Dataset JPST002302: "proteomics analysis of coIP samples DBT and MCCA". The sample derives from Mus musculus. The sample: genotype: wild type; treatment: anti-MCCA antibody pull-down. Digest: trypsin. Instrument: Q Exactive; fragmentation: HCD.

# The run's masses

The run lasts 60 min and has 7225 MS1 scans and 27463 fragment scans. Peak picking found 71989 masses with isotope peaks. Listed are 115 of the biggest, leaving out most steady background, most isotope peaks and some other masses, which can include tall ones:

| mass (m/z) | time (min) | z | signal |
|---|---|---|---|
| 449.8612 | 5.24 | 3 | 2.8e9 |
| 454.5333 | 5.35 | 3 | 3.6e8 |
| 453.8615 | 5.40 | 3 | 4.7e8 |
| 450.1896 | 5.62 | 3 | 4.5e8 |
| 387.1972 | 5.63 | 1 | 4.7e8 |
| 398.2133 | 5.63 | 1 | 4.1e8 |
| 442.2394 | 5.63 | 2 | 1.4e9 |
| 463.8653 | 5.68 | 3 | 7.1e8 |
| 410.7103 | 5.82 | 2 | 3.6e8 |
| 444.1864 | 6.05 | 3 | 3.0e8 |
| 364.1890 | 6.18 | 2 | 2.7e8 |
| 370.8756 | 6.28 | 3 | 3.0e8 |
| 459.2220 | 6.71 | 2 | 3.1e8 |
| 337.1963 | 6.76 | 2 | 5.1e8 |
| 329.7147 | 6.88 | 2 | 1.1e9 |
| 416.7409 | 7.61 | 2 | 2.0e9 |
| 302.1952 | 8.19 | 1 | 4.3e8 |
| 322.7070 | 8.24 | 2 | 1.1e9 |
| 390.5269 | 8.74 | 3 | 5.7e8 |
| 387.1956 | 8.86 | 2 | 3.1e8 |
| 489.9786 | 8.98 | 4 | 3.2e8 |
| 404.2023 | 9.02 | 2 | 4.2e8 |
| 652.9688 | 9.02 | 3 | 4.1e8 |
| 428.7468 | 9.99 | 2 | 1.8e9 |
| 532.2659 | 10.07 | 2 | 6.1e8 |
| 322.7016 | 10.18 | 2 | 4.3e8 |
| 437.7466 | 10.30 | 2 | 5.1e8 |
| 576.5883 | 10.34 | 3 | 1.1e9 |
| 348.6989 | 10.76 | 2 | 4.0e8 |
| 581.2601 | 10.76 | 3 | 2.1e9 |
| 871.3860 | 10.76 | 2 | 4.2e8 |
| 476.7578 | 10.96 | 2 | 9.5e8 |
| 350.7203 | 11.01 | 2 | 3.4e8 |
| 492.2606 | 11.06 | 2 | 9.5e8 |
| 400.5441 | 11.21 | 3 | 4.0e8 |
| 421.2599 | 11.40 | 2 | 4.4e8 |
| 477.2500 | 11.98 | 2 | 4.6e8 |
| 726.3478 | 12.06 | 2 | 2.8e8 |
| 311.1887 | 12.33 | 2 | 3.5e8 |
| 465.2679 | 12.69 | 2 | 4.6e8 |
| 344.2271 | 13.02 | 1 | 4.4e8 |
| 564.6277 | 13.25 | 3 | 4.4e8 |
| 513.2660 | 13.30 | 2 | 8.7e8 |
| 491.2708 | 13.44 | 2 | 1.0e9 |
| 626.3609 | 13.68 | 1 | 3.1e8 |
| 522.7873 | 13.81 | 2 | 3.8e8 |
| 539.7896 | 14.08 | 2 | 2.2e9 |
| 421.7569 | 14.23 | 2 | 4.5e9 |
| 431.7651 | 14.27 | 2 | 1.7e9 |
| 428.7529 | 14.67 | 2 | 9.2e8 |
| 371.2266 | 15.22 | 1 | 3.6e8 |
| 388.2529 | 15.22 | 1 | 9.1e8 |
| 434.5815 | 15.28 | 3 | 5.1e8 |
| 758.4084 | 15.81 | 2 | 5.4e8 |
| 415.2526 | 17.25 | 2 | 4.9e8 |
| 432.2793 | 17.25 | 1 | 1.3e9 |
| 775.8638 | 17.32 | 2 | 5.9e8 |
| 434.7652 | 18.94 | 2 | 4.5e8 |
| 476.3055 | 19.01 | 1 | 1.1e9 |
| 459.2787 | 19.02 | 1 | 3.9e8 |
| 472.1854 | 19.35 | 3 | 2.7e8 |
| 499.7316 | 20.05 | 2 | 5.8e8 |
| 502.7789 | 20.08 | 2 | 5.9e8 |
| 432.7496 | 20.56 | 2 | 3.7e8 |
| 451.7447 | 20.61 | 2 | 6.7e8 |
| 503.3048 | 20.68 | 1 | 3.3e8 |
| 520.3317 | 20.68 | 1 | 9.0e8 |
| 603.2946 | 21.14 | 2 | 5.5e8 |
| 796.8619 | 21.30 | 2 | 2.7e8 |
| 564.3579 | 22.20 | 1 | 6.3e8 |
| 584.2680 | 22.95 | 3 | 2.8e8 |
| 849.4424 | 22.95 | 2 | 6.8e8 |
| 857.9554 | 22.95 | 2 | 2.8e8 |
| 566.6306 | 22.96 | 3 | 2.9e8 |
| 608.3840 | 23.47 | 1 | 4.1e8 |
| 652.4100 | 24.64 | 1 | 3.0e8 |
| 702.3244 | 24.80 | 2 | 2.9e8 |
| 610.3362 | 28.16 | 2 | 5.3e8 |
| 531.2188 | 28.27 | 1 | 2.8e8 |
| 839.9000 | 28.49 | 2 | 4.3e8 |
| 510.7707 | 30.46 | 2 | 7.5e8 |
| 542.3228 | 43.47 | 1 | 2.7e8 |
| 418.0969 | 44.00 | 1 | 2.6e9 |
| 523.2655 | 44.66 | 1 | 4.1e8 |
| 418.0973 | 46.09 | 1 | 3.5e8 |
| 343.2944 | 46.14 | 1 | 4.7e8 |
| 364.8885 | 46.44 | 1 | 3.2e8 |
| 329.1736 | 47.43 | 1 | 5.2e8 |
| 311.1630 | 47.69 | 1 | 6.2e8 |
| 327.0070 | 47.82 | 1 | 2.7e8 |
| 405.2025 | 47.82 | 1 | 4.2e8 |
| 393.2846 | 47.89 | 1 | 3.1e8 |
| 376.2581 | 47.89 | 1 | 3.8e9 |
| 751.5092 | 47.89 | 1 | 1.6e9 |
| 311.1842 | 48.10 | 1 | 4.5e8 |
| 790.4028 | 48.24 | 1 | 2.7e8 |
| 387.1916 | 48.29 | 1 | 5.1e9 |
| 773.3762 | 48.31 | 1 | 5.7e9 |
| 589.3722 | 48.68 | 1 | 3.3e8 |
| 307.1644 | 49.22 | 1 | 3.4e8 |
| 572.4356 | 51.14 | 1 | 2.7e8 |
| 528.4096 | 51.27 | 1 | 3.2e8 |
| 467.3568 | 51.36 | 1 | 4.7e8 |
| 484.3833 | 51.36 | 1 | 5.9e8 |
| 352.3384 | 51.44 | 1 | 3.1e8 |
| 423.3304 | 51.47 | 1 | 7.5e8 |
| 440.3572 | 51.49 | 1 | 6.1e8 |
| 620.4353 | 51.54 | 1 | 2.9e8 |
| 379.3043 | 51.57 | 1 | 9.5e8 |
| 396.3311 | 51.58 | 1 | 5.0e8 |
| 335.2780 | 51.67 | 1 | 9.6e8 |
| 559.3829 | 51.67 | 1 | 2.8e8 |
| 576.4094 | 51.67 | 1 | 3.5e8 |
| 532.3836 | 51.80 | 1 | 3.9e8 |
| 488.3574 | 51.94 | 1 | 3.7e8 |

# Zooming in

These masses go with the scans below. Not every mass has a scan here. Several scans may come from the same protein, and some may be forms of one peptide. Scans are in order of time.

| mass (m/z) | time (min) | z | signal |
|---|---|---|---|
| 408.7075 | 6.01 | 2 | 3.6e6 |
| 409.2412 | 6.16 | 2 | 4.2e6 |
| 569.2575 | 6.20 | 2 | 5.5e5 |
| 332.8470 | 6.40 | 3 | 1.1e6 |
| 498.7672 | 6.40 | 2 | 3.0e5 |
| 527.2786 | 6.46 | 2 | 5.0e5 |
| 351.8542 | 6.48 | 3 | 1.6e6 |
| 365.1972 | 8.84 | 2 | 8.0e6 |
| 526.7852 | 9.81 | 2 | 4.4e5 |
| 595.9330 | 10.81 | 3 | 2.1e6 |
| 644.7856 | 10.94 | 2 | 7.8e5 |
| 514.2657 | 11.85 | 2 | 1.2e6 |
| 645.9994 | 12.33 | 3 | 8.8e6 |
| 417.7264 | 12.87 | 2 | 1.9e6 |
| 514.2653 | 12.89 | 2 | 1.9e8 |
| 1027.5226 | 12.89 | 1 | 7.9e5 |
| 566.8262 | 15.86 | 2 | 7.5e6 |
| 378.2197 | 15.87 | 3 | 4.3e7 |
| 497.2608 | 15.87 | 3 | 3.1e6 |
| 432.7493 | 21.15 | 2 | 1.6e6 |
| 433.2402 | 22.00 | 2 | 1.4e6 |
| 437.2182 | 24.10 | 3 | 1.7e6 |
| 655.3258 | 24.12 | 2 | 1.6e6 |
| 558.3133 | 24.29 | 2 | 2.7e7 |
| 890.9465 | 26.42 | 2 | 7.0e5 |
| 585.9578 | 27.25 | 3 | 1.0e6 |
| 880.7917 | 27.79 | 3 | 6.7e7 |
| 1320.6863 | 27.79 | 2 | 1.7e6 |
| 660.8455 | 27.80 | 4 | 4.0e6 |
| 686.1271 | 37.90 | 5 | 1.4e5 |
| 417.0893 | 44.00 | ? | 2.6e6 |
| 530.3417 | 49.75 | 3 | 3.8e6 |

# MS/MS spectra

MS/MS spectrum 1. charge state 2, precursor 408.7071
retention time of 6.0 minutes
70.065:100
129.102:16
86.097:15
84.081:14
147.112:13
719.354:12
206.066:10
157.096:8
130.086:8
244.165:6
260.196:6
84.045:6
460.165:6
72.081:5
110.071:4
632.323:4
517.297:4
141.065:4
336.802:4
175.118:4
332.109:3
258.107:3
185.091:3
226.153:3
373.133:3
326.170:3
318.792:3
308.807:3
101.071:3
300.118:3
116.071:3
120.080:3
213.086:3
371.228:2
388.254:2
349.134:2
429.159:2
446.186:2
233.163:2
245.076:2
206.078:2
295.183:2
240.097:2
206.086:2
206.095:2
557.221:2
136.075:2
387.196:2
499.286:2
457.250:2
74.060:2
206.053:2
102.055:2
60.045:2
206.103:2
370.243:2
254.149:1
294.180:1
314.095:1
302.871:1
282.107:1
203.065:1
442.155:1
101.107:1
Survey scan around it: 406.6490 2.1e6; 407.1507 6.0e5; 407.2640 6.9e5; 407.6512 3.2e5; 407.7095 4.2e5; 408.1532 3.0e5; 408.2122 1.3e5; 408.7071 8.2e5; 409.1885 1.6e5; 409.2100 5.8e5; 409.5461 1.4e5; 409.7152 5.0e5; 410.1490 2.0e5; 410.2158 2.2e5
Labelled peaks: 70.07: a1, 129.10: y1-H2O, 86.10: immonium L/I, 84.08: immonium K-NH3, 147.11: y1, 719.35: y6, 157.10: a2, 130.09: y1-NH3, 260.20: y2, 84.05: immonium E-H2O, 460.17: int. SEEN, 632.32: y5, 185.09: b2, 373.13: int. EEN, 557.22: b5, 102.06: immonium E, 60.05: immonium S, 101.11: immonium K
Match: (+26.02)-ASEENLK
Posterior probability: 0.85
Protein: Collagen alpha-6(VI) chain (Col6a6, Q8C6K9) (or a close relative)

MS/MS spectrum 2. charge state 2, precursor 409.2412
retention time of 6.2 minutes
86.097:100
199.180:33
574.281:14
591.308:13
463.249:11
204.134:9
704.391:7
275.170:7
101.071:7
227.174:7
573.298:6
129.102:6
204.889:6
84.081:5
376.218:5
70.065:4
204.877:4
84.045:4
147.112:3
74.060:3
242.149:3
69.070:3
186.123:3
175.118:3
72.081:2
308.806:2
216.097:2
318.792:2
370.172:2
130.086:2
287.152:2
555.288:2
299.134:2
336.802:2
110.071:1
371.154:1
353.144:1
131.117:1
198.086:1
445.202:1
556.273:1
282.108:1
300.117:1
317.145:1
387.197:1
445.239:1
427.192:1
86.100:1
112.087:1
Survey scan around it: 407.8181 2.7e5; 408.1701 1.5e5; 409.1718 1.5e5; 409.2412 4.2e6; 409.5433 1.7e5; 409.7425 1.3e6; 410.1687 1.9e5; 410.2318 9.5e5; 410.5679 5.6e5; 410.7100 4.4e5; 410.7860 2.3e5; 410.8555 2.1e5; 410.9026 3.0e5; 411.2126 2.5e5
Labelled peaks: 86.10: immonium L/I, 199.18: a2, 574.28: y6-NH3, 591.31: y6, 463.25: y5, 204.13: y2, 704.39: y7, 275.17: y3, 101.07: immonium Q, 227.17: b2, 573.30: y6-H2O, 129.10: y1-H2O, 84.08: immonium K-NH3, 376.22: y4, 84.05: immonium Q-NH3, 147.11: y1, 74.06: immonium T, 242.15: int. LQ, 186.12: y2-H2O, 216.10: int. QS, 130.09: y1-NH3, 287.15: y6-H2O^2+, 299.13: int. QST-H2O, 198.09: int. QS-H2O, 317.15: int. QST, 445.24: y5-H2O
Match: ILQSTAGK
Posterior probability: 0.99
Protein: Maleylacetoacetate isomerase (Gstz1, Q9WVL0)

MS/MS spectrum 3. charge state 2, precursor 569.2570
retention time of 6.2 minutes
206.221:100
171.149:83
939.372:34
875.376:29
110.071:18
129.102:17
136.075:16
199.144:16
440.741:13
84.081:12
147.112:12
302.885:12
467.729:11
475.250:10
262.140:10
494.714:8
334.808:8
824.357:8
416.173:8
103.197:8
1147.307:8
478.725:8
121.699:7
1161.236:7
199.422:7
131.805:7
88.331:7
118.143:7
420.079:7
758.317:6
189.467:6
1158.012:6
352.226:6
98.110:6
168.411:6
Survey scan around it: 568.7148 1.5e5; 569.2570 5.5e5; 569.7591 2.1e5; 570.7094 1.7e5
Labelled peaks: 171.15: a2, 939.37: y8, 875.38: y8-CH4SO, 129.10: y1-H2O, 199.14: b2, 84.08: immonium K-NH3, 147.11: y1, 475.25: y4, 262.14: y2
Match: VVDSM(+15.99)DNVDK
Posterior probability: 0.99
Protein: Large ribosomal subunit protein uL29m (Mrpl47, Q8K2Y7)

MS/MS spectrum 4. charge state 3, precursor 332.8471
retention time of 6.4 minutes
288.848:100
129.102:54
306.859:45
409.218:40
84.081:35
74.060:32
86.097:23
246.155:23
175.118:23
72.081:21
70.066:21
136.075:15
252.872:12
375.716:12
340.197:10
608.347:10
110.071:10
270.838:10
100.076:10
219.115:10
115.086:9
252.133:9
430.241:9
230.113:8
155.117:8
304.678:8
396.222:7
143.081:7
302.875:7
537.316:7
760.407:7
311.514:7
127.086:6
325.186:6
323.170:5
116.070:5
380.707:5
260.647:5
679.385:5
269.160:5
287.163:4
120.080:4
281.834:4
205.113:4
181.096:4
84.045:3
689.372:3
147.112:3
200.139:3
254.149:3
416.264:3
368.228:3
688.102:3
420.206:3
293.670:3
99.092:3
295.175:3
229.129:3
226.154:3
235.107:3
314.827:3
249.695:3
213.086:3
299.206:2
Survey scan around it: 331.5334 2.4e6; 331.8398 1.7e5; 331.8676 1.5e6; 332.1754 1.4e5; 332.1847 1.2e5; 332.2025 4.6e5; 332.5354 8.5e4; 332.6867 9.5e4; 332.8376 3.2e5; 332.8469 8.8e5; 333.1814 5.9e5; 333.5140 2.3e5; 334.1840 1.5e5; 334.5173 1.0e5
Labelled peaks: 409.22: y3, 84.08: immonium K-NH3, 246.16: y2, 175.12: y1, 72.08: immonium V, 136.08: immonium Y, 375.72: y7^2+, 340.20: y6^2+, 608.35: y5, 219.12: a2, 304.68: y5^2+, 396.22: b5-CH4SO, 537.32: y4, 311.51: prec-CH4SO^3+, 325.19: b4-CH4SO, 260.65: y4-NH3^2+, 679.39: y6, 269.16: y4^2+, 205.11: y3^2+, 254.15: b3-CH4SO, 229.13: y2-NH3
Match: M(+15.99)VAAAKYAR
Posterior probability: 0.99
Protein: ATP synthase F(1) complex subunit gamma, mitochondrial (Atp5f1c, Q91VR2)

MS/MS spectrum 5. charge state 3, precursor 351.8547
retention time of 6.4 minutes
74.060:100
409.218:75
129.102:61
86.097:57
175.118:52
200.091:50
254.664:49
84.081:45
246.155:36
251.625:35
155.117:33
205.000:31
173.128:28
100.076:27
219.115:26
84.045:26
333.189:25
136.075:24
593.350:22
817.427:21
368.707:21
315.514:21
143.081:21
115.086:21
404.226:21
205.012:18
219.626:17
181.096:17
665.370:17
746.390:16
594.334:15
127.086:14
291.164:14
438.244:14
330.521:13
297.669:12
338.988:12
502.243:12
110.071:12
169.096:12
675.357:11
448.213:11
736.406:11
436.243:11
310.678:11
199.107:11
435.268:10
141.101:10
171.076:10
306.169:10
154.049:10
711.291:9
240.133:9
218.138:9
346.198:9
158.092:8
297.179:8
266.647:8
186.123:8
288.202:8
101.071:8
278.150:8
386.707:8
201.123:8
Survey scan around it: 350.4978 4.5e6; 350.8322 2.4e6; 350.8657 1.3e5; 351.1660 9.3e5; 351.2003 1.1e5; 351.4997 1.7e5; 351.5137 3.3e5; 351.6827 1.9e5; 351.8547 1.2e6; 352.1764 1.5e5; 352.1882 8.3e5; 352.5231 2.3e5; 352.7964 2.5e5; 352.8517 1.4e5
Against scan 4, this peptide measures about 57.02 Da heavier. The peaks in common include that scan's y1, y2 and y3. Moved by the same mass, divided by the ion's charge: that scan's y4 to 594.33, y4^2+ to 297.67, y5 to 665.37, y5^2+ to 333.19, y6 to 736.41.
Labelled peaks: 409.22: y3, 175.12: y1, 246.16: y2, 219.12: a2, 333.19: y5^2+, 136.08: immonium Y, 368.71: y6^2+, 404.23: y7^2+, 665.37: y5, 594.33: y4, 330.52: prec-CH4SO^3+, 297.67: y4^2+, 736.41: y6, 158.09: y1-NH3
Match: M(+15.99)VAAAK(+57.02)YAR
Posterior probability: 0.90
Protein: ATP synthase F(1) complex subunit gamma, mitochondrial (Atp5f1c, Q91VR2)

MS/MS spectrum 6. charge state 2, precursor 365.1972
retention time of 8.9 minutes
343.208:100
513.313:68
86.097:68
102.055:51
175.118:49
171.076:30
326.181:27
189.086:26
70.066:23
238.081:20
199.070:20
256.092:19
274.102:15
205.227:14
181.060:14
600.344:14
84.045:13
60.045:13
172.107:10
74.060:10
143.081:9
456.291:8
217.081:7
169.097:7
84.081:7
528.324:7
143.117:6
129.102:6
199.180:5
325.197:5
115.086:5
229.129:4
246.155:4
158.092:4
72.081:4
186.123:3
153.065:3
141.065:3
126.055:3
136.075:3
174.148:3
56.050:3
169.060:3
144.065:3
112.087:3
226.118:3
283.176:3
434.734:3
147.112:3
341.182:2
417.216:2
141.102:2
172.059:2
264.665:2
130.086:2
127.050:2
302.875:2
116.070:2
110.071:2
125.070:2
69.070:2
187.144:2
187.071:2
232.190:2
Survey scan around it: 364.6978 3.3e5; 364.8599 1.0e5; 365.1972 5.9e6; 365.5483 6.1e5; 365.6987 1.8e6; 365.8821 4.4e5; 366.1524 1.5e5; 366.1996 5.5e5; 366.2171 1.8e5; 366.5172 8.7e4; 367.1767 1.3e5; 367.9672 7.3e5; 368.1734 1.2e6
Labelled peaks: 343.21: y3, 513.31: y5, 86.10: immonium L/I, 102.06: a1, 175.12: y1, 326.18: y3-NH3, 189.09: a2, 70.07: immonium P, 199.07: b2-H2O, 256.09: b3-H2O, 274.10: b3, 600.34: y6, 84.05: immonium E-H2O, 60.05: immonium S, 456.29: y4, 217.08: b2, 169.10: int. PA, 325.20: y3-H2O, 229.13: y2-NH3, 246.16: y2, 158.09: y1-NH3, 112.09: immonium R-NH3, 141.10: int. PA-CO
Match: ESGIPAR
Posterior probability: 0.99
Protein: MAb 44B1 light chain (LC, A0A0E4B213)

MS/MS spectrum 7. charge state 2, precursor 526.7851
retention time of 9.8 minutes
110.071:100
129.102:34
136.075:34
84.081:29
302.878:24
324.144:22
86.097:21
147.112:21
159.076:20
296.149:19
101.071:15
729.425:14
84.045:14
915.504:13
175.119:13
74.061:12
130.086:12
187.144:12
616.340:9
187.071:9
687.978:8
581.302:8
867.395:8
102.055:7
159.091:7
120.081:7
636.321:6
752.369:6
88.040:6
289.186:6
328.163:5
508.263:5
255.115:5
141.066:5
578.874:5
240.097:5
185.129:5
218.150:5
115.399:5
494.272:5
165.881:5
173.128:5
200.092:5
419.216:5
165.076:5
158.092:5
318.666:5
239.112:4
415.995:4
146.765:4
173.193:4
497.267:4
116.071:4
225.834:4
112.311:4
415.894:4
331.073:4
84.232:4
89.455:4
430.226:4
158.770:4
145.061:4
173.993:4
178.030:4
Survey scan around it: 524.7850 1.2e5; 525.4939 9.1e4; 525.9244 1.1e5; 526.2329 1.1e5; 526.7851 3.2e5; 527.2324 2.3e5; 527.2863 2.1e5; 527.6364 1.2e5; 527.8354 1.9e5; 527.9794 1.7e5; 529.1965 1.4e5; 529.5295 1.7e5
Labelled peaks: 110.07: immonium H, 129.10: y1-H2O, 84.08: immonium K-NH3, 324.14: b2, 86.10: immonium L/I, 147.11: y1, 296.15: a2, 101.07: immonium Q, 729.43: y7, 84.05: immonium Q-NH3, 915.50: y8, 130.09: y1-NH3, 616.34: y6, 159.09: immonium W, 636.32: b5, 289.19: y3, 328.16: int. AQQ, 508.26: b4, 185.13: int. LA, 218.15: y2, 419.22: b3-H2O, 318.67: b5^2+
Match: HWLAQQAAK
Posterior probability: 0.99
Protein: Large ribosomal subunit protein bL9m (Mrpl9, Q99N94)

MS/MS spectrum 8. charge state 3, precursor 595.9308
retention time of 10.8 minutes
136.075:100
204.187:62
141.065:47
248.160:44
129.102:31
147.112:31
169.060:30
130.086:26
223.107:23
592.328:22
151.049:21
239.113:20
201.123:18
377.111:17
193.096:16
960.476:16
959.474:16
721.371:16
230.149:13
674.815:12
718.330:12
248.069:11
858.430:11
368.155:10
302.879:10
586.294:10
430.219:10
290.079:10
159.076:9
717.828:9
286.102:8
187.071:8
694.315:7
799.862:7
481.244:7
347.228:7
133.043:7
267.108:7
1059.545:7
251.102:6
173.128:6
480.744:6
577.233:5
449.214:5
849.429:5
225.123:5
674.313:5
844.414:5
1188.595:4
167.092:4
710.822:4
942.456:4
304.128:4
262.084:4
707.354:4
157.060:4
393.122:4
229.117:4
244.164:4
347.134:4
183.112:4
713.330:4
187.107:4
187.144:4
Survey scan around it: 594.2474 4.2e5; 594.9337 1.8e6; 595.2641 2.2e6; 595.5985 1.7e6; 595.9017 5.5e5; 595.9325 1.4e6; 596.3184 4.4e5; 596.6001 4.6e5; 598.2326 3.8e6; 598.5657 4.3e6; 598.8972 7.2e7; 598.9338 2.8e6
Labelled peaks: 136.08: immonium Y, 129.10: y1-H2O, 147.11: y1, 130.09: y1-NH3, 960.48: y8 isotope, 959.47: y8, 718.33: y12^2+, 248.07: b2, 858.43: y7, 133.04: immonium C(cam), 942.46: y8-NH3
Match: SC(+57.02)TFDDVTSVNTYFK via the M+2 peak
Posterior probability: 0.60
Protein: Synaptic vesicle glycoprotein 2C (Sv2c, Q69ZS6), if the peptide is right

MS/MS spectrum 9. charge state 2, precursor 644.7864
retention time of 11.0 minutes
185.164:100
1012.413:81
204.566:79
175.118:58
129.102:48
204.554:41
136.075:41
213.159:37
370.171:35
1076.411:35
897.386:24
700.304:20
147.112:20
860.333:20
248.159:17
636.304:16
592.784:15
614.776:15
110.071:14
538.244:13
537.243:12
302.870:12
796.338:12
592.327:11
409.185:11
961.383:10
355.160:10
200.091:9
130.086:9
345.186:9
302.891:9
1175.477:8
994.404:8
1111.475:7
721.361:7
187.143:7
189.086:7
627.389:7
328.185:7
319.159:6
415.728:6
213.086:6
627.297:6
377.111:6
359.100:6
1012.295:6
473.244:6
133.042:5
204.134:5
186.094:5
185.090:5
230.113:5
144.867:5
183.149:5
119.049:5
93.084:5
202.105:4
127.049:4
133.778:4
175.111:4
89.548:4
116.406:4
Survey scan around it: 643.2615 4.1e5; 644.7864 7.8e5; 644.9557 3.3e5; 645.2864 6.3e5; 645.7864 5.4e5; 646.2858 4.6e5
Labelled peaks: 185.16: a2, 1012.41: y8-CH4SO, 175.12: y1, 136.08: immonium Y, 213.16: b2, 1076.41: y8, 897.39: y7-CH4SO, 700.30: y5, 860.33: y6, 636.30: y5-CH4SO, 537.24: y4, 796.34: y6-CH4SO, 409.19: y3, 961.38: y7, 345.19: y3-CH4SO, 1175.48: y9, 1111.48: y9-CH4SO, 328.19: b3, 377.11: int. DTC(+57.02), 359.10: int. DTC(+57.02)-H2O, 473.24: y4-CH4SO, 133.04: immonium C(cam)
Match: LVDTC(+57.02)YQSM(+15.99)R
Posterior probability: 0.99
Protein: 1-acyl-sn-glycerol-3-phosphate acyltransferase beta (Agpat2, Q8K3K7)

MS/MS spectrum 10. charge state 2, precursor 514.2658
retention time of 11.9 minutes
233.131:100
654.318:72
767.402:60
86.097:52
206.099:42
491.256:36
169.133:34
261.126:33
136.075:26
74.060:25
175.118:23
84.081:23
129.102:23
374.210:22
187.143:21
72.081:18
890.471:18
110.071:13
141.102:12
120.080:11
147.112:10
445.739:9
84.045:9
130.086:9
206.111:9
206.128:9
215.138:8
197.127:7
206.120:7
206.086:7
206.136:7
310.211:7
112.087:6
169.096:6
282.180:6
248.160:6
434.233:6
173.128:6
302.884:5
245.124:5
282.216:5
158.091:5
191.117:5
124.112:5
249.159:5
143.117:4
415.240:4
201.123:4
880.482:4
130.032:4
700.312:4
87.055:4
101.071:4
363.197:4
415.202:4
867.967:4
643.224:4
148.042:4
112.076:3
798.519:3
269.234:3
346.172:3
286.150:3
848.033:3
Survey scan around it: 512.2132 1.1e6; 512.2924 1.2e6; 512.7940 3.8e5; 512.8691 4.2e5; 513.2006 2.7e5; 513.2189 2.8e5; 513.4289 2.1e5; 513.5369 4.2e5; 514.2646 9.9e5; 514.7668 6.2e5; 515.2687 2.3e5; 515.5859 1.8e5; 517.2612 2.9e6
Labelled peaks: 233.13: a2, 654.32: y5, 767.40: y6, 86.10: immonium L/I, 261.13: b2, 175.12: y1, 84.08: immonium K-NH3, 374.21: b3, 84.05: immonium E-H2O, 197.13: b2-CH4SO, 310.21: b3-CH4SO, 112.09: immonium R-NH3, 158.09: y1-NH3, 880.48: y7
Match: M(+15.99)IIEEAKR, carrying a sodium ion in place of a proton (+21.982 Da) at an undetermined site
Posterior probability: 0.90
Protein: T-complex protein 1 subunit epsilon (Cct5, P80316)

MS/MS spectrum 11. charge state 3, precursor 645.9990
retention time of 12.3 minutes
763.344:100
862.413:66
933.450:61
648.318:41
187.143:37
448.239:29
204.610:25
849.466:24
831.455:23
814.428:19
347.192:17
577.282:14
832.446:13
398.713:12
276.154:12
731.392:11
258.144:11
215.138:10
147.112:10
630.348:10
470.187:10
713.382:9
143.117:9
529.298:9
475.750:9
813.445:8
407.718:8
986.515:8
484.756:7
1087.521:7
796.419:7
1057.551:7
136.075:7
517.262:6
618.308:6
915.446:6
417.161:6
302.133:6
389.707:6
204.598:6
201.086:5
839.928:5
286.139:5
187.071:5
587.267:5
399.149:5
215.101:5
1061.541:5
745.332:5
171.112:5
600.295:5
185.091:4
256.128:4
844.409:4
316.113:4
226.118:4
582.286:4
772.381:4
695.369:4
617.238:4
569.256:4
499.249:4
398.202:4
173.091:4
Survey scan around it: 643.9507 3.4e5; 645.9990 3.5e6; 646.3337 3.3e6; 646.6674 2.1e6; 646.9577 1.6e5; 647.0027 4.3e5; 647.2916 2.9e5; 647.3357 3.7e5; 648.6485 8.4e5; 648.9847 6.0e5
Labelled peaks: none
Match: no confident match

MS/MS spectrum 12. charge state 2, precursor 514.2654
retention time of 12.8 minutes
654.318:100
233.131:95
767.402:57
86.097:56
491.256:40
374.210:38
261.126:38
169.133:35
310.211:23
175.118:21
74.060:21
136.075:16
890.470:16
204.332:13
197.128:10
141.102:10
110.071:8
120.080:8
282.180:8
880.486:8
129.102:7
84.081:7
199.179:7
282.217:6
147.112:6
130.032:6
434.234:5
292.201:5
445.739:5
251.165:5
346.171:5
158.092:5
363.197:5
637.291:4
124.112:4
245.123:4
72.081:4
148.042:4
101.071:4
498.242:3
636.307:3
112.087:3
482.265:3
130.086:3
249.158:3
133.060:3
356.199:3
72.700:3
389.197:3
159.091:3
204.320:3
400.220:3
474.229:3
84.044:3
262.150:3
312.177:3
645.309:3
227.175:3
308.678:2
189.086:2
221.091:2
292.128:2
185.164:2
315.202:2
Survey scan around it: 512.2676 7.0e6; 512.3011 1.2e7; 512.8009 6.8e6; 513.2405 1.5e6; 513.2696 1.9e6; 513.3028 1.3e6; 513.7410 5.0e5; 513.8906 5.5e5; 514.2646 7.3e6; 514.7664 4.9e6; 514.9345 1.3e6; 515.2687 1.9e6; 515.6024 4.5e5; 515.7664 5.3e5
Same precursor as scan 10. Shared peaks include scan 10's b2, b3, y1, y5, y6 and y7.
Labelled peaks: 654.32: y5, 233.13: a2, 767.40: y6, 86.10: immonium L/I, 374.21: b3, 261.13: b2, 310.21: b3-CH4SO, 175.12: y1, 197.13: b2-CH4SO, 880.49: y7, 84.08: immonium K-NH3, 199.18: int. II-CO, 158.09: y1-NH3, 637.29: y5-NH3, 636.31: y5-H2O, 112.09: immonium R-NH3, 482.27: prec-CH4SO^2+, 356.20: b3-H2O, 84.04: immonium E-H2O, 227.18: int. II
Match: M(+15.99)IIEEAKR plus a sodium ion in place of a proton (+21.982 Da), site not determined
Posterior probability: 0.90
Protein: T-complex protein 1 subunit epsilon (Cct5, P80316)

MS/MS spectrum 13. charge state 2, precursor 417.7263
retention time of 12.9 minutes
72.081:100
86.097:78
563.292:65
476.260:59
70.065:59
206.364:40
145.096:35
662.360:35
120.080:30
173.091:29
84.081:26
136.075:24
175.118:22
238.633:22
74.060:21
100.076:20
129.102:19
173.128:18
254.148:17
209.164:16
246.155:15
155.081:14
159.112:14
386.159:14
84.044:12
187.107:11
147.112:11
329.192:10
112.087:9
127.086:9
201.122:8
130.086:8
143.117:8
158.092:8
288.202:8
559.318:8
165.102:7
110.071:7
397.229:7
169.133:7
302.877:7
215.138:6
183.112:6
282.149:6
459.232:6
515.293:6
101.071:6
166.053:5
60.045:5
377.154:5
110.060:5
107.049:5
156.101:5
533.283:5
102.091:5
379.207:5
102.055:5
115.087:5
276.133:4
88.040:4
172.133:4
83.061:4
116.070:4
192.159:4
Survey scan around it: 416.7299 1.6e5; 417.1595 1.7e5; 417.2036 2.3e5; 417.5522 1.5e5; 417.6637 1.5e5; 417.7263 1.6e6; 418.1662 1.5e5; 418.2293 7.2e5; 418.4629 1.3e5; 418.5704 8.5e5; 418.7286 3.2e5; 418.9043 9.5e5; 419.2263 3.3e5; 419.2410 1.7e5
Labelled peaks: 70.07: immonium P, 145.10: a2, 662.36: y5, 120.08: immonium F, 173.09: b2, 84.08: immonium K-NH3, 74.06: a1, 129.10: y1-H2O, 155.08: b2-H2O, 147.11: y1, 130.09: y1-NH3, 459.23: b4-H2O, 515.29: y4
Match: TAFR(+0.98)NPK
Posterior probability: 0.25
Other contenders: TAFRN(+0.98)PK (confidence 0.20); ATVSPGRF (confidence 0.15)
Protein: Glycogen debranching enzyme (Agl, F8VPN4), if the peptide is right

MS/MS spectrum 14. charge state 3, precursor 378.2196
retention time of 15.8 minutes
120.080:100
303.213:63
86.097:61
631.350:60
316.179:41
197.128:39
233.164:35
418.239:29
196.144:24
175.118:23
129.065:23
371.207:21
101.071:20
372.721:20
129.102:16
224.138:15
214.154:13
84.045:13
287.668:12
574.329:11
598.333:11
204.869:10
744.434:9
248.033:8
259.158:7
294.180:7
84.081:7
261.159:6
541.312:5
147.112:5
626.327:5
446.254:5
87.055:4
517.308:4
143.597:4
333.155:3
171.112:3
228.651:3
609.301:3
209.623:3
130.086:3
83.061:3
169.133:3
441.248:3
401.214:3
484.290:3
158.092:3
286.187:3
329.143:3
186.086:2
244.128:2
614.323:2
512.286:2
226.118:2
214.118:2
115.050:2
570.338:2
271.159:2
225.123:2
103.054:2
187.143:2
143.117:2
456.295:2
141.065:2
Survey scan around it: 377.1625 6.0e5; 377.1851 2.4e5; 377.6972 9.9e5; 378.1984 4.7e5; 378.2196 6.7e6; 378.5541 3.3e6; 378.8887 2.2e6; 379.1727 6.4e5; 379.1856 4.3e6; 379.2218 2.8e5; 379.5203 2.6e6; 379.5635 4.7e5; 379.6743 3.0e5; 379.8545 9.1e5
Labelled peaks: 120.08: immonium F, 303.21: y2, 86.10: immonium L/I, 631.35: y6, 316.18: y6^2+, 233.16: int. IF-CO, 418.24: y3, 175.12: y1, 371.21: b3-H2O, 101.07: a1, 372.72: y7^2+, 224.14: b2-H2O, 214.15: a2, 84.05: immonium Q-NH3, 287.67: y5^2+, 574.33: y5, 598.33: b6-H2O, 744.43: y7, 259.16: y4^2+, 84.08: immonium K-NH3, 261.16: int. IF, 541.31: b5-H2O, 446.25: y8^2+, 87.06: int. GG-CO, 517.31: y4, 143.60: y2-NH3^2+, 171.11: int. LG, 209.62: y3^2+, 401.21: y3-NH3, 484.29: b4-H2O, 158.09: y1-NH3, 286.19: y2-NH3, 329.14: int. GGVD, 244.13: int. DK, 614.32: y6-NH3, 214.12: int. GGV, 115.05: int. GG, 225.12: b2-NH3, 143.12: int. LG-CO
Match: QIFLGGVDKR
Posterior probability: 0.99
Protein: ADP/ATP translocase 2 (Slc25a5, P51881)

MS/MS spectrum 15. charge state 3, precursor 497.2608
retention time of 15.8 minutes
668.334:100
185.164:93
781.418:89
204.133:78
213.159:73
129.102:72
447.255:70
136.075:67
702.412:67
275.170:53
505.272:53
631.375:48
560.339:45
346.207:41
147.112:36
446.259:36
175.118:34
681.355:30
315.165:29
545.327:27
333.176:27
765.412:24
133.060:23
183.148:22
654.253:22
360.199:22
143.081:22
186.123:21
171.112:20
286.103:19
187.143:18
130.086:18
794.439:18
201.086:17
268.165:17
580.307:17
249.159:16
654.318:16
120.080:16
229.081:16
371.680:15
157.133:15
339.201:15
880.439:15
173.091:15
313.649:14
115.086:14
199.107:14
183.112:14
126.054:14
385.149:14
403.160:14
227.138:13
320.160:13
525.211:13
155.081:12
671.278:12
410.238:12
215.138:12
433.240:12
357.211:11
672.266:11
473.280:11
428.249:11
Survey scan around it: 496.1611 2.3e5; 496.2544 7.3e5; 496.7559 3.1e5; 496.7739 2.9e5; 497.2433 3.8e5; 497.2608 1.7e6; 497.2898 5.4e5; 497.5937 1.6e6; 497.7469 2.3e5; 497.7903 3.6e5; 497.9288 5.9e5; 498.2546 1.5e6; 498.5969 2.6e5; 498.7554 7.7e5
Labelled peaks: 204.13: y2, 129.10: y1-H2O, 447.26: y5, 702.41: y8, 275.17: y3, 631.38: y7, 560.34: y6, 346.21: y4, 147.11: y1, 681.36: y13^2+, 186.12: y2-H2O, 130.09: y1-NH3, 671.28: b5-H2O, 357.21: int. AALT, 672.27: b5-NH3
Match: QM(+15.99)K(+42.01)NEVAALTAAGK
Posterior probability: 0.55
Other contenders: (+42.01)-QM(+15.99)KNEVAALTAAGK (confidence 0.35)
These differ only in where the modification sits.
Protein: ATP synthase F(1) complex subunit gamma, mitochondrial (Atp5f1c, Q91VR2)

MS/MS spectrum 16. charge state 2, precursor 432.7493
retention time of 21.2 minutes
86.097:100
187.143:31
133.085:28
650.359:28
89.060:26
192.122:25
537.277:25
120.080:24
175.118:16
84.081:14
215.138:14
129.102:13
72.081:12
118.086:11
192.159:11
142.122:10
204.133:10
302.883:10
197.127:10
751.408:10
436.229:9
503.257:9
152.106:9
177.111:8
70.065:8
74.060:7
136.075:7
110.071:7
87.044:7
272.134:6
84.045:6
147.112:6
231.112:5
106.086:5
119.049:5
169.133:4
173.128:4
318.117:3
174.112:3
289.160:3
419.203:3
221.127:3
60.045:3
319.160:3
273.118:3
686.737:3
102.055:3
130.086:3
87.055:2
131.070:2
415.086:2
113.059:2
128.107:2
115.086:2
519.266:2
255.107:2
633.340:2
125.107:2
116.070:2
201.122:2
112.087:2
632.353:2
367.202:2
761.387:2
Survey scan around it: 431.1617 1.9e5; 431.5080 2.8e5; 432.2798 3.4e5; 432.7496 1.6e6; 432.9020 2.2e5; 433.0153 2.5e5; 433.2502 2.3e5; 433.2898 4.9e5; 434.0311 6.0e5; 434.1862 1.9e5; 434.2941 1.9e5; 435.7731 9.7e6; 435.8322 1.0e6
Labelled peaks: 86.10: immonium L/I, 187.14: a2, 650.36: y5, 537.28: y4, 120.08: immonium F, 175.12: y1, 215.14: b2, 197.13: b2-H2O, 751.41: y6, 436.23: y3, 74.06: immonium T, 272.13: y2-NH3, 289.16: y2, 419.20: y3-NH3, 87.06: immonium N, 519.27: y4-H2O, 633.34: y5-NH3, 112.09: immonium R-NH3, 632.35: y5-H2O, 367.20: y6-H2O^2+
Match: LTLTFNR
Posterior probability: 0.99
Protein: ATP synthase F(1) complex subunit gamma, mitochondrial (Atp5f1c, Q91VR2)

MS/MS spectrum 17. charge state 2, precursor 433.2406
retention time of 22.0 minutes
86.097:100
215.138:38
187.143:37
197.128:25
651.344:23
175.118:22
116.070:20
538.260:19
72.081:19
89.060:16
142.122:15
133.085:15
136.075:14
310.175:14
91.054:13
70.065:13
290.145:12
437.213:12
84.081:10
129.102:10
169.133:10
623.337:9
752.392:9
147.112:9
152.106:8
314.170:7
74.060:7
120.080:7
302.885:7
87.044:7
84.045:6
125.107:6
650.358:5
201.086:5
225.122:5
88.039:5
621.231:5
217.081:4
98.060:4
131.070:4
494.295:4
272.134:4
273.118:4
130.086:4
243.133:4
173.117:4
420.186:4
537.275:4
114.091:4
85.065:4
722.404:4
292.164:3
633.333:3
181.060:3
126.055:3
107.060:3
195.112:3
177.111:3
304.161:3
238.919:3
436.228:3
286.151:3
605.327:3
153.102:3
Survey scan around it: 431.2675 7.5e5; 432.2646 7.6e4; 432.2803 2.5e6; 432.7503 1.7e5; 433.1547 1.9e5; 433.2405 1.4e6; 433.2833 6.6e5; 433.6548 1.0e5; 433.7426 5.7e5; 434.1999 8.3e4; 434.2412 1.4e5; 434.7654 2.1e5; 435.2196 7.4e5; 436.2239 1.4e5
Against scan 16, the neutral mass is about 0.98 Da heavier. The peaks in common include scan 16's b2 and y1. Shifted by that mass: scan 16's y2 to 290.15, y3 to 437.21, y4 to 538.26, y5 to 651.34, y6 to 752.39.
Labelled peaks: 86.10: immonium L/I, 215.14: b2, 187.14: a2, 197.13: b2-H2O, 651.34: y5, 175.12: y1, 538.26: y4, 290.15: y2, 437.21: y3, 752.39: y6, 74.06: immonium T, 120.08: immonium F, 272.13: y2-H2O, 273.12: y2-NH3, 420.19: y3-NH3, 633.33: y5-H2O
Match: LTLTFN(+0.98)R
Posterior probability: 0.99
Protein: ATP synthase F(1) complex subunit gamma, mitochondrial (Atp5f1c, Q91VR2)

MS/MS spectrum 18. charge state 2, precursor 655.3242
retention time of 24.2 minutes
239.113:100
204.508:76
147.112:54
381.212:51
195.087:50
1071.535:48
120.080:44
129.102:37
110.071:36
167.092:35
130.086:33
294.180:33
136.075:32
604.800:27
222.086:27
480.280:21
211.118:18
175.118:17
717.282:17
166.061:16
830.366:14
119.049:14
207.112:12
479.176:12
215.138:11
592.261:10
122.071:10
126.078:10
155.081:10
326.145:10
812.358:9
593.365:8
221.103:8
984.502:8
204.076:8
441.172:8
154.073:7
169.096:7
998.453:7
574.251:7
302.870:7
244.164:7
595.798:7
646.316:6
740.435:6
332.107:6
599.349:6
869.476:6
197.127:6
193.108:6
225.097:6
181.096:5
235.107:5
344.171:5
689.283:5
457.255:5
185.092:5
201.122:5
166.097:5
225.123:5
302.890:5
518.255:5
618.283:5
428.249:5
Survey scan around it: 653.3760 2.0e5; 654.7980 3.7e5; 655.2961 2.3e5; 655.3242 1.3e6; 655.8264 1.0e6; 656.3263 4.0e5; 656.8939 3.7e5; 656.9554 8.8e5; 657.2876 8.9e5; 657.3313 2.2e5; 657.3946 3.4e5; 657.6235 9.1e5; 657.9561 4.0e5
Labelled peaks: 239.11: b2, 147.11: y1, 381.21: y3, 1071.54: y9, 120.08: immonium F, 129.10: y1-H2O, 110.07: immonium H, 130.09: y1-NH3, 294.18: y2, 604.80: y10^2+, 480.28: y4, 211.12: a2, 717.28: b6, 830.37: b7, 207.11: int. SF-CO, 479.18: int. SDQ(+0.98)F, 326.15: b3, 812.36: b7-H2O, 593.37: y5, 221.10: b2-H2O, 984.50: y8, 441.17: b4, 998.45: b9-H2O, 595.80: y10-H2O^2+, 646.32: prec-H2O^2+, 740.44: y6, 332.11: int. SDQ(+0.98), 869.48: y7, 225.10: int. HS, 235.11: int. SF, 689.28: a6
Match: THSDQ(+0.98)FLVSFK
Posterior probability: 0.99
Protein: ATP synthase F(1) complex subunit gamma, mitochondrial (Atp5f1c, Q91VR2)

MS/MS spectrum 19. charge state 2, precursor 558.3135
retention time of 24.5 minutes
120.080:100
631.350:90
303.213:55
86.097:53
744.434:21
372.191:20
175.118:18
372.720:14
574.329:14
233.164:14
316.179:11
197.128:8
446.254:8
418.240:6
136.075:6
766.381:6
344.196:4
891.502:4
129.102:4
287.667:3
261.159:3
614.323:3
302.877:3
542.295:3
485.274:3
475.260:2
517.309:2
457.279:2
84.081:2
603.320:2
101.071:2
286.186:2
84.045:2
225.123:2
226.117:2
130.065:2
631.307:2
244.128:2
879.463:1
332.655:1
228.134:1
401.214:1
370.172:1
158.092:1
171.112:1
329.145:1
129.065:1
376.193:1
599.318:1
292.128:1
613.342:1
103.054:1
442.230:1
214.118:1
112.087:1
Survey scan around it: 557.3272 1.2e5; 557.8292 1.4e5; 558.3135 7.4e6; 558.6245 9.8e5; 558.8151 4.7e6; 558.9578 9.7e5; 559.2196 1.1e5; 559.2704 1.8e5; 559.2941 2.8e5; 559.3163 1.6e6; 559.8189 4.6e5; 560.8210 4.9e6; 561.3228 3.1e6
Relative to scan 14, the neutral mass is about 17.02 Da lighter. The peaks in common include that scan's y4, y5, y5^2+, y6, y6^2+, y7, y7^2+ and y8^2+.
Labelled peaks: 120.08: immonium F, 631.35: y6, 303.21: y2, 86.10: immonium L/I, 744.43: y7, 372.19: b3, 175.12: y1, 372.72: y7^2+, 574.33: y5, 233.16: int. IF-CO, 316.18: y6^2+, 197.13: a2, 446.25: y8^2+, 418.24: y3, 344.20: a3, 891.50: y8, 287.67: y5^2+, 261.16: int. IF, 614.32: y6-NH3, 542.30: b5, 485.27: b4, 517.31: y4, 457.28: a4, 84.08: immonium K-NH3, 101.07: immonium Q, 286.19: y2-NH3, 84.05: a1, 225.12: b2, 244.13: int. DK, 228.13: int. LGG, 401.21: y3-NH3, 158.09: y1-NH3, 171.11: int. LG, 329.15: int. GGVD, 599.32: b6, 613.34: y6-H2O, 214.12: int. GGV, 112.09: immonium R-NH3
Match: (-17.03)-QIFLGGVDKR
Posterior probability: 0.99
Protein: ADP/ATP translocase 2 (Slc25a5, P51881)

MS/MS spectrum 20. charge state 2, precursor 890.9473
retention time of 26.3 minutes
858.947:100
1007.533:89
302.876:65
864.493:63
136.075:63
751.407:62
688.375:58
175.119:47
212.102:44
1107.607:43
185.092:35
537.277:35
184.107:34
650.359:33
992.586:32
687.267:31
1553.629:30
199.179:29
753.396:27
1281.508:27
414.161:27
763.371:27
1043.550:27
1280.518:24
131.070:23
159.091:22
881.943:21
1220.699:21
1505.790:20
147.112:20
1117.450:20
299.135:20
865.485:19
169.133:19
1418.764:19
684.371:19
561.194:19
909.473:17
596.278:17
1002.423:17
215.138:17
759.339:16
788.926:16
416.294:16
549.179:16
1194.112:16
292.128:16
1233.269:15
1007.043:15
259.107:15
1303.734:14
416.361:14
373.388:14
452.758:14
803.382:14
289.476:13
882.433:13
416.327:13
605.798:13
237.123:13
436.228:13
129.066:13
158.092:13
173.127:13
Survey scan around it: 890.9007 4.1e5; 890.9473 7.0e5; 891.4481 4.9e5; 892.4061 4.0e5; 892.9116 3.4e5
Compared with scan 16, this peptide measures about 916.40 Da heavier. Shared peaks include scan 16's y1, y3, y4, y5 and y6.
Labelled peaks: 858.95: prec-CH4SO^2+, 864.49: y7, 751.41: y6, 175.12: y1, 212.10: b2, 1107.61: y9, 537.28: y4, 184.11: a2, 650.36: y5, 992.59: y8, 414.16: b4, 881.94: prec-H2O^2+, 1220.70: y10, 1505.79: y13-CH4SO, 299.14: b3, 1418.76: y12-CH4SO, 684.37: y11^2+, 561.19: b5, 1303.73: y11-CH4SO, 882.43: prec-NH3^2+, 436.23: y3, 158.09: y1-NH3
Match: (+26.02)-NASDM(+15.99)IDKLTLTFNR
Posterior probability: 0.90
Protein: ATP synthase F(1) complex subunit gamma, mitochondrial (Atp5f1c, Q91VR2)

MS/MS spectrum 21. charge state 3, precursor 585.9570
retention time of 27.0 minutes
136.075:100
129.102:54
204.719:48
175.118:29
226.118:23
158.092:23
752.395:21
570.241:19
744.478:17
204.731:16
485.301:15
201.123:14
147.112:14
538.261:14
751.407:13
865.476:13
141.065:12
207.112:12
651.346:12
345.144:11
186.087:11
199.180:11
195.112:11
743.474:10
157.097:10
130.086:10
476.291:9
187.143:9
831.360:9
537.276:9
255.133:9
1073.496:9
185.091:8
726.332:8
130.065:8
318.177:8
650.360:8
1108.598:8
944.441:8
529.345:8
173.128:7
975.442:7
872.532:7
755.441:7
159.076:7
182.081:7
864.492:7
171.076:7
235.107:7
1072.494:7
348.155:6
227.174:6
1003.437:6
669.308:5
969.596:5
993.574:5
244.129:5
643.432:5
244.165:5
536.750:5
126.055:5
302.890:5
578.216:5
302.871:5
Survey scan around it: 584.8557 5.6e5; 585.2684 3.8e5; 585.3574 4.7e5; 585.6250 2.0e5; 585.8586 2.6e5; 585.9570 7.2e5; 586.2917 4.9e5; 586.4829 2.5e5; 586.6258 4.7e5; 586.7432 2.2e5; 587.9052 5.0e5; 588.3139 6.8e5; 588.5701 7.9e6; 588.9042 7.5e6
Relative to scan 17, the neutral mass is about 890.38 Da heavier. Shared peaks include scan 17's y1, y4, y5 and y6.
Labelled peaks: 175.12: y1, 158.09: a2, 752.40: y6, 538.26: y4, 865.48: y7, 651.35: y5, 186.09: b2, 1108.60: y9, 993.57: y8
Match: NASDM(+15.99)IDKLTLTFN(+0.98)R
Posterior probability: 0.95
Protein: ATP synthase F(1) complex subunit gamma, mitochondrial (Atp5f1c, Q91VR2)

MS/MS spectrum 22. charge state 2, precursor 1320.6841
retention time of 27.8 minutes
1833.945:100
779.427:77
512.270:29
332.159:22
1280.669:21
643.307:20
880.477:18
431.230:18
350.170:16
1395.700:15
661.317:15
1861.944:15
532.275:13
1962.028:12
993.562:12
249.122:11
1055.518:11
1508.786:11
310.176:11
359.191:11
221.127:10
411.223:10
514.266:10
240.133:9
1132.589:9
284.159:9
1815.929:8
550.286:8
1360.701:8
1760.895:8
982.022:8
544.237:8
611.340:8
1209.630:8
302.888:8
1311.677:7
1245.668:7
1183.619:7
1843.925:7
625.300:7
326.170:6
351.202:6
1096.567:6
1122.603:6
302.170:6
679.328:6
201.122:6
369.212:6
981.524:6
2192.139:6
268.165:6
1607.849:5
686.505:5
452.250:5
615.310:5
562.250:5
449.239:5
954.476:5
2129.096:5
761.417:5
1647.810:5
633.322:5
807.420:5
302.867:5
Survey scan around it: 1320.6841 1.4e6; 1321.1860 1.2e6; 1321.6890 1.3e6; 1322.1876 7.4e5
Labelled peaks: 1833.95: y17, 779.43: y7, 512.27: y4, 332.16: b3-H2O, 1280.67: y12, 880.48: y8, 431.23: b4-H2O, 350.17: b3, 1395.70: y13, 661.32: b6-H2O, 1861.94: b17, 532.28: b5-H2O, 1962.03: y18, 993.56: y9, 249.12: b2, 1508.79: y14, 310.18: y2, 359.19: int. TEK, 221.13: a2, 411.22: y3, 1132.59: b10, 284.16: int. TVT-H2O, 1815.93: y17-H2O, 550.29: b5, 1360.70: b12, 1760.90: b16, 982.02: y18^2+ isotope, 611.34: y5, 1209.63: y11, 1311.68: prec-H2O^2+, 1245.67: b11, 1843.93: b17-H2O, 326.17: int. PEV, 1096.57: y20^2+, 1122.60: y10, 302.17: int. TVT, 679.33: b6, 201.12: int. TV, 369.21: int. TPAV, 981.52: y18^2+, 2192.14: y20, 268.17: int. PAV, 1607.85: y15, 449.24: b4, 2129.10: b20, 761.42: y7-H2O, 1647.81: b15, 633.32: int. PAVTTY, 807.42: b7
Match: TFTVTEKPEVIDASELTPAVTTYK
Posterior probability: 0.99
Protein: Immunoglobulin G-binding protein G (spg, P06654, Streptococcus sp.), a common contaminant

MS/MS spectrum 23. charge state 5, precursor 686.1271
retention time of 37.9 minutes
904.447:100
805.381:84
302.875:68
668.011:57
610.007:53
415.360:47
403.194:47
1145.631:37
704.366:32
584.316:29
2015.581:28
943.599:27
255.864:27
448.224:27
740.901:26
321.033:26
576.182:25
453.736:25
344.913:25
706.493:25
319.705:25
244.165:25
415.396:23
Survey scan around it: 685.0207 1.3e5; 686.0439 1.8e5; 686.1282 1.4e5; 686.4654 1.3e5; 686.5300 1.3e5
Labelled peaks: none
Match: no peptide assigned

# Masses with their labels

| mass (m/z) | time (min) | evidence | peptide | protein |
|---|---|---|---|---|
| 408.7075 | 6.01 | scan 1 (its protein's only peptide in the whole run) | (+26.02)-ASEENLK | Col6a6 (or a close relative) (rests on one peptide) |
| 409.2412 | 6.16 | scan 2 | ILQSTAGK | Gstz1 |
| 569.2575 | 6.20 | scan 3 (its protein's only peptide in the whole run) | VVDSM(+15.99)DNVDK | Mrpl47 (rests on one peptide) |
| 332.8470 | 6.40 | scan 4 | M(+15.99)VAAAKYAR | Atp5f1c |
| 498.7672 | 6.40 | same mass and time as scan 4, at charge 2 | M(+15.99)VAAAKYAR | Atp5f1c |
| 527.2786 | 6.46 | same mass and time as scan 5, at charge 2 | M(+15.99)VAAAK(+57.02)YAR | Atp5f1c |
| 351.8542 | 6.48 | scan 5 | M(+15.99)VAAAK(+57.02)YAR | Atp5f1c |
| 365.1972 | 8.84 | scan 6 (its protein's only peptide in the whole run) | ESGIPAR | MAb 44B1 light chain (A0A0E4B213) (rests on one peptide) |
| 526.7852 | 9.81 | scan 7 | HWLAQQAAK | Mrpl9 |
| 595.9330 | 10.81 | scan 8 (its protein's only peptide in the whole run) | SC(+57.02)TFDDVTSVNTYFK via the M+2 peak (uncertain) | Sv2c, if the peptide is right (rests on one peptide) |
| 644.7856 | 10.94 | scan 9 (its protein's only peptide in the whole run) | LVDTC(+57.02)YQSM(+15.99)R | Agpat2 (rests on one peptide) |
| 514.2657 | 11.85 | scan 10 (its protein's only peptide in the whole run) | M(+15.99)IIEEAKR and a sodium ion in place of a proton (+21.982 Da), position not fixed by the fragments | Cct5 (rests on one peptide) |
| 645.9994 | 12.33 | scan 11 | unknown | - |
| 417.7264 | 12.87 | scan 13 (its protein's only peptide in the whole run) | TAFR(+0.98)NPK (only a guess) | Agl, if the peptide is right (rests on one peptide) |
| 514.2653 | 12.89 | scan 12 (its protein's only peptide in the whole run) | M(+15.99)IIEEAKR with a sodium ion in place of a proton (+21.982 Da); the site is not settled | Cct5 (rests on one peptide) |
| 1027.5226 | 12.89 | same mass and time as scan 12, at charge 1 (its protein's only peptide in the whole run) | M(+15.99)IIEEAKR with a sodium ion in place of a proton (+21.982 Da) (unlocalised) | Cct5 (rests on one peptide) |
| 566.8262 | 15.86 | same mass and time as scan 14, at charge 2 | QIFLGGVDKR | Slc25a5 |
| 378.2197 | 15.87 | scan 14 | QIFLGGVDKR | Slc25a5 |
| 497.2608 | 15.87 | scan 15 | QM(+15.99)K(+42.01)NEVAALTAAGK (site uncertain) | Atp5f1c |
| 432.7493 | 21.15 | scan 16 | LTLTFNR | Atp5f1c |
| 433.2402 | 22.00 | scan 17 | LTLTFN(+0.98)R | Atp5f1c |
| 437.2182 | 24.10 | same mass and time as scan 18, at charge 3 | THSDQ(+0.98)FLVSFK | Atp5f1c |
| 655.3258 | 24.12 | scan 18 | THSDQ(+0.98)FLVSFK | Atp5f1c |
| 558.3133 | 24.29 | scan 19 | (-17.03)-QIFLGGVDKR | Slc25a5 |
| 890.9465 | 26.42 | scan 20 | (+26.02)-NASDM(+15.99)IDKLTLTFNR | Atp5f1c |
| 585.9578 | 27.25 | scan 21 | NASDM(+15.99)IDKLTLTFN(+0.98)R | Atp5f1c |
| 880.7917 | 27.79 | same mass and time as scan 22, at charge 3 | TFTVTEKPEVIDASELTPAVTTYK | spg of Streptococcus sp., a contaminant |
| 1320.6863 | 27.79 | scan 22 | TFTVTEKPEVIDASELTPAVTTYK | spg of Streptococcus sp., a contaminant |
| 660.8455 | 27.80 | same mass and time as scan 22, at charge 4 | TFTVTEKPEVIDASELTPAVTTYK | spg of Streptococcus sp., a contaminant |
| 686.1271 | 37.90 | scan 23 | unknown | - |
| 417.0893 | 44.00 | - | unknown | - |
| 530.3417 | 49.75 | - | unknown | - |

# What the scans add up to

- Scans 4, 5, 15, 16, 17, 18, 20 and 21: 5 peptides of ATP synthase F(1) complex subunit gamma, mitochondrial (Atp5f1c, Q91VR2). These scans cover residues 50-58, 113-126, 144-154 and 263-277 of its 298 residues.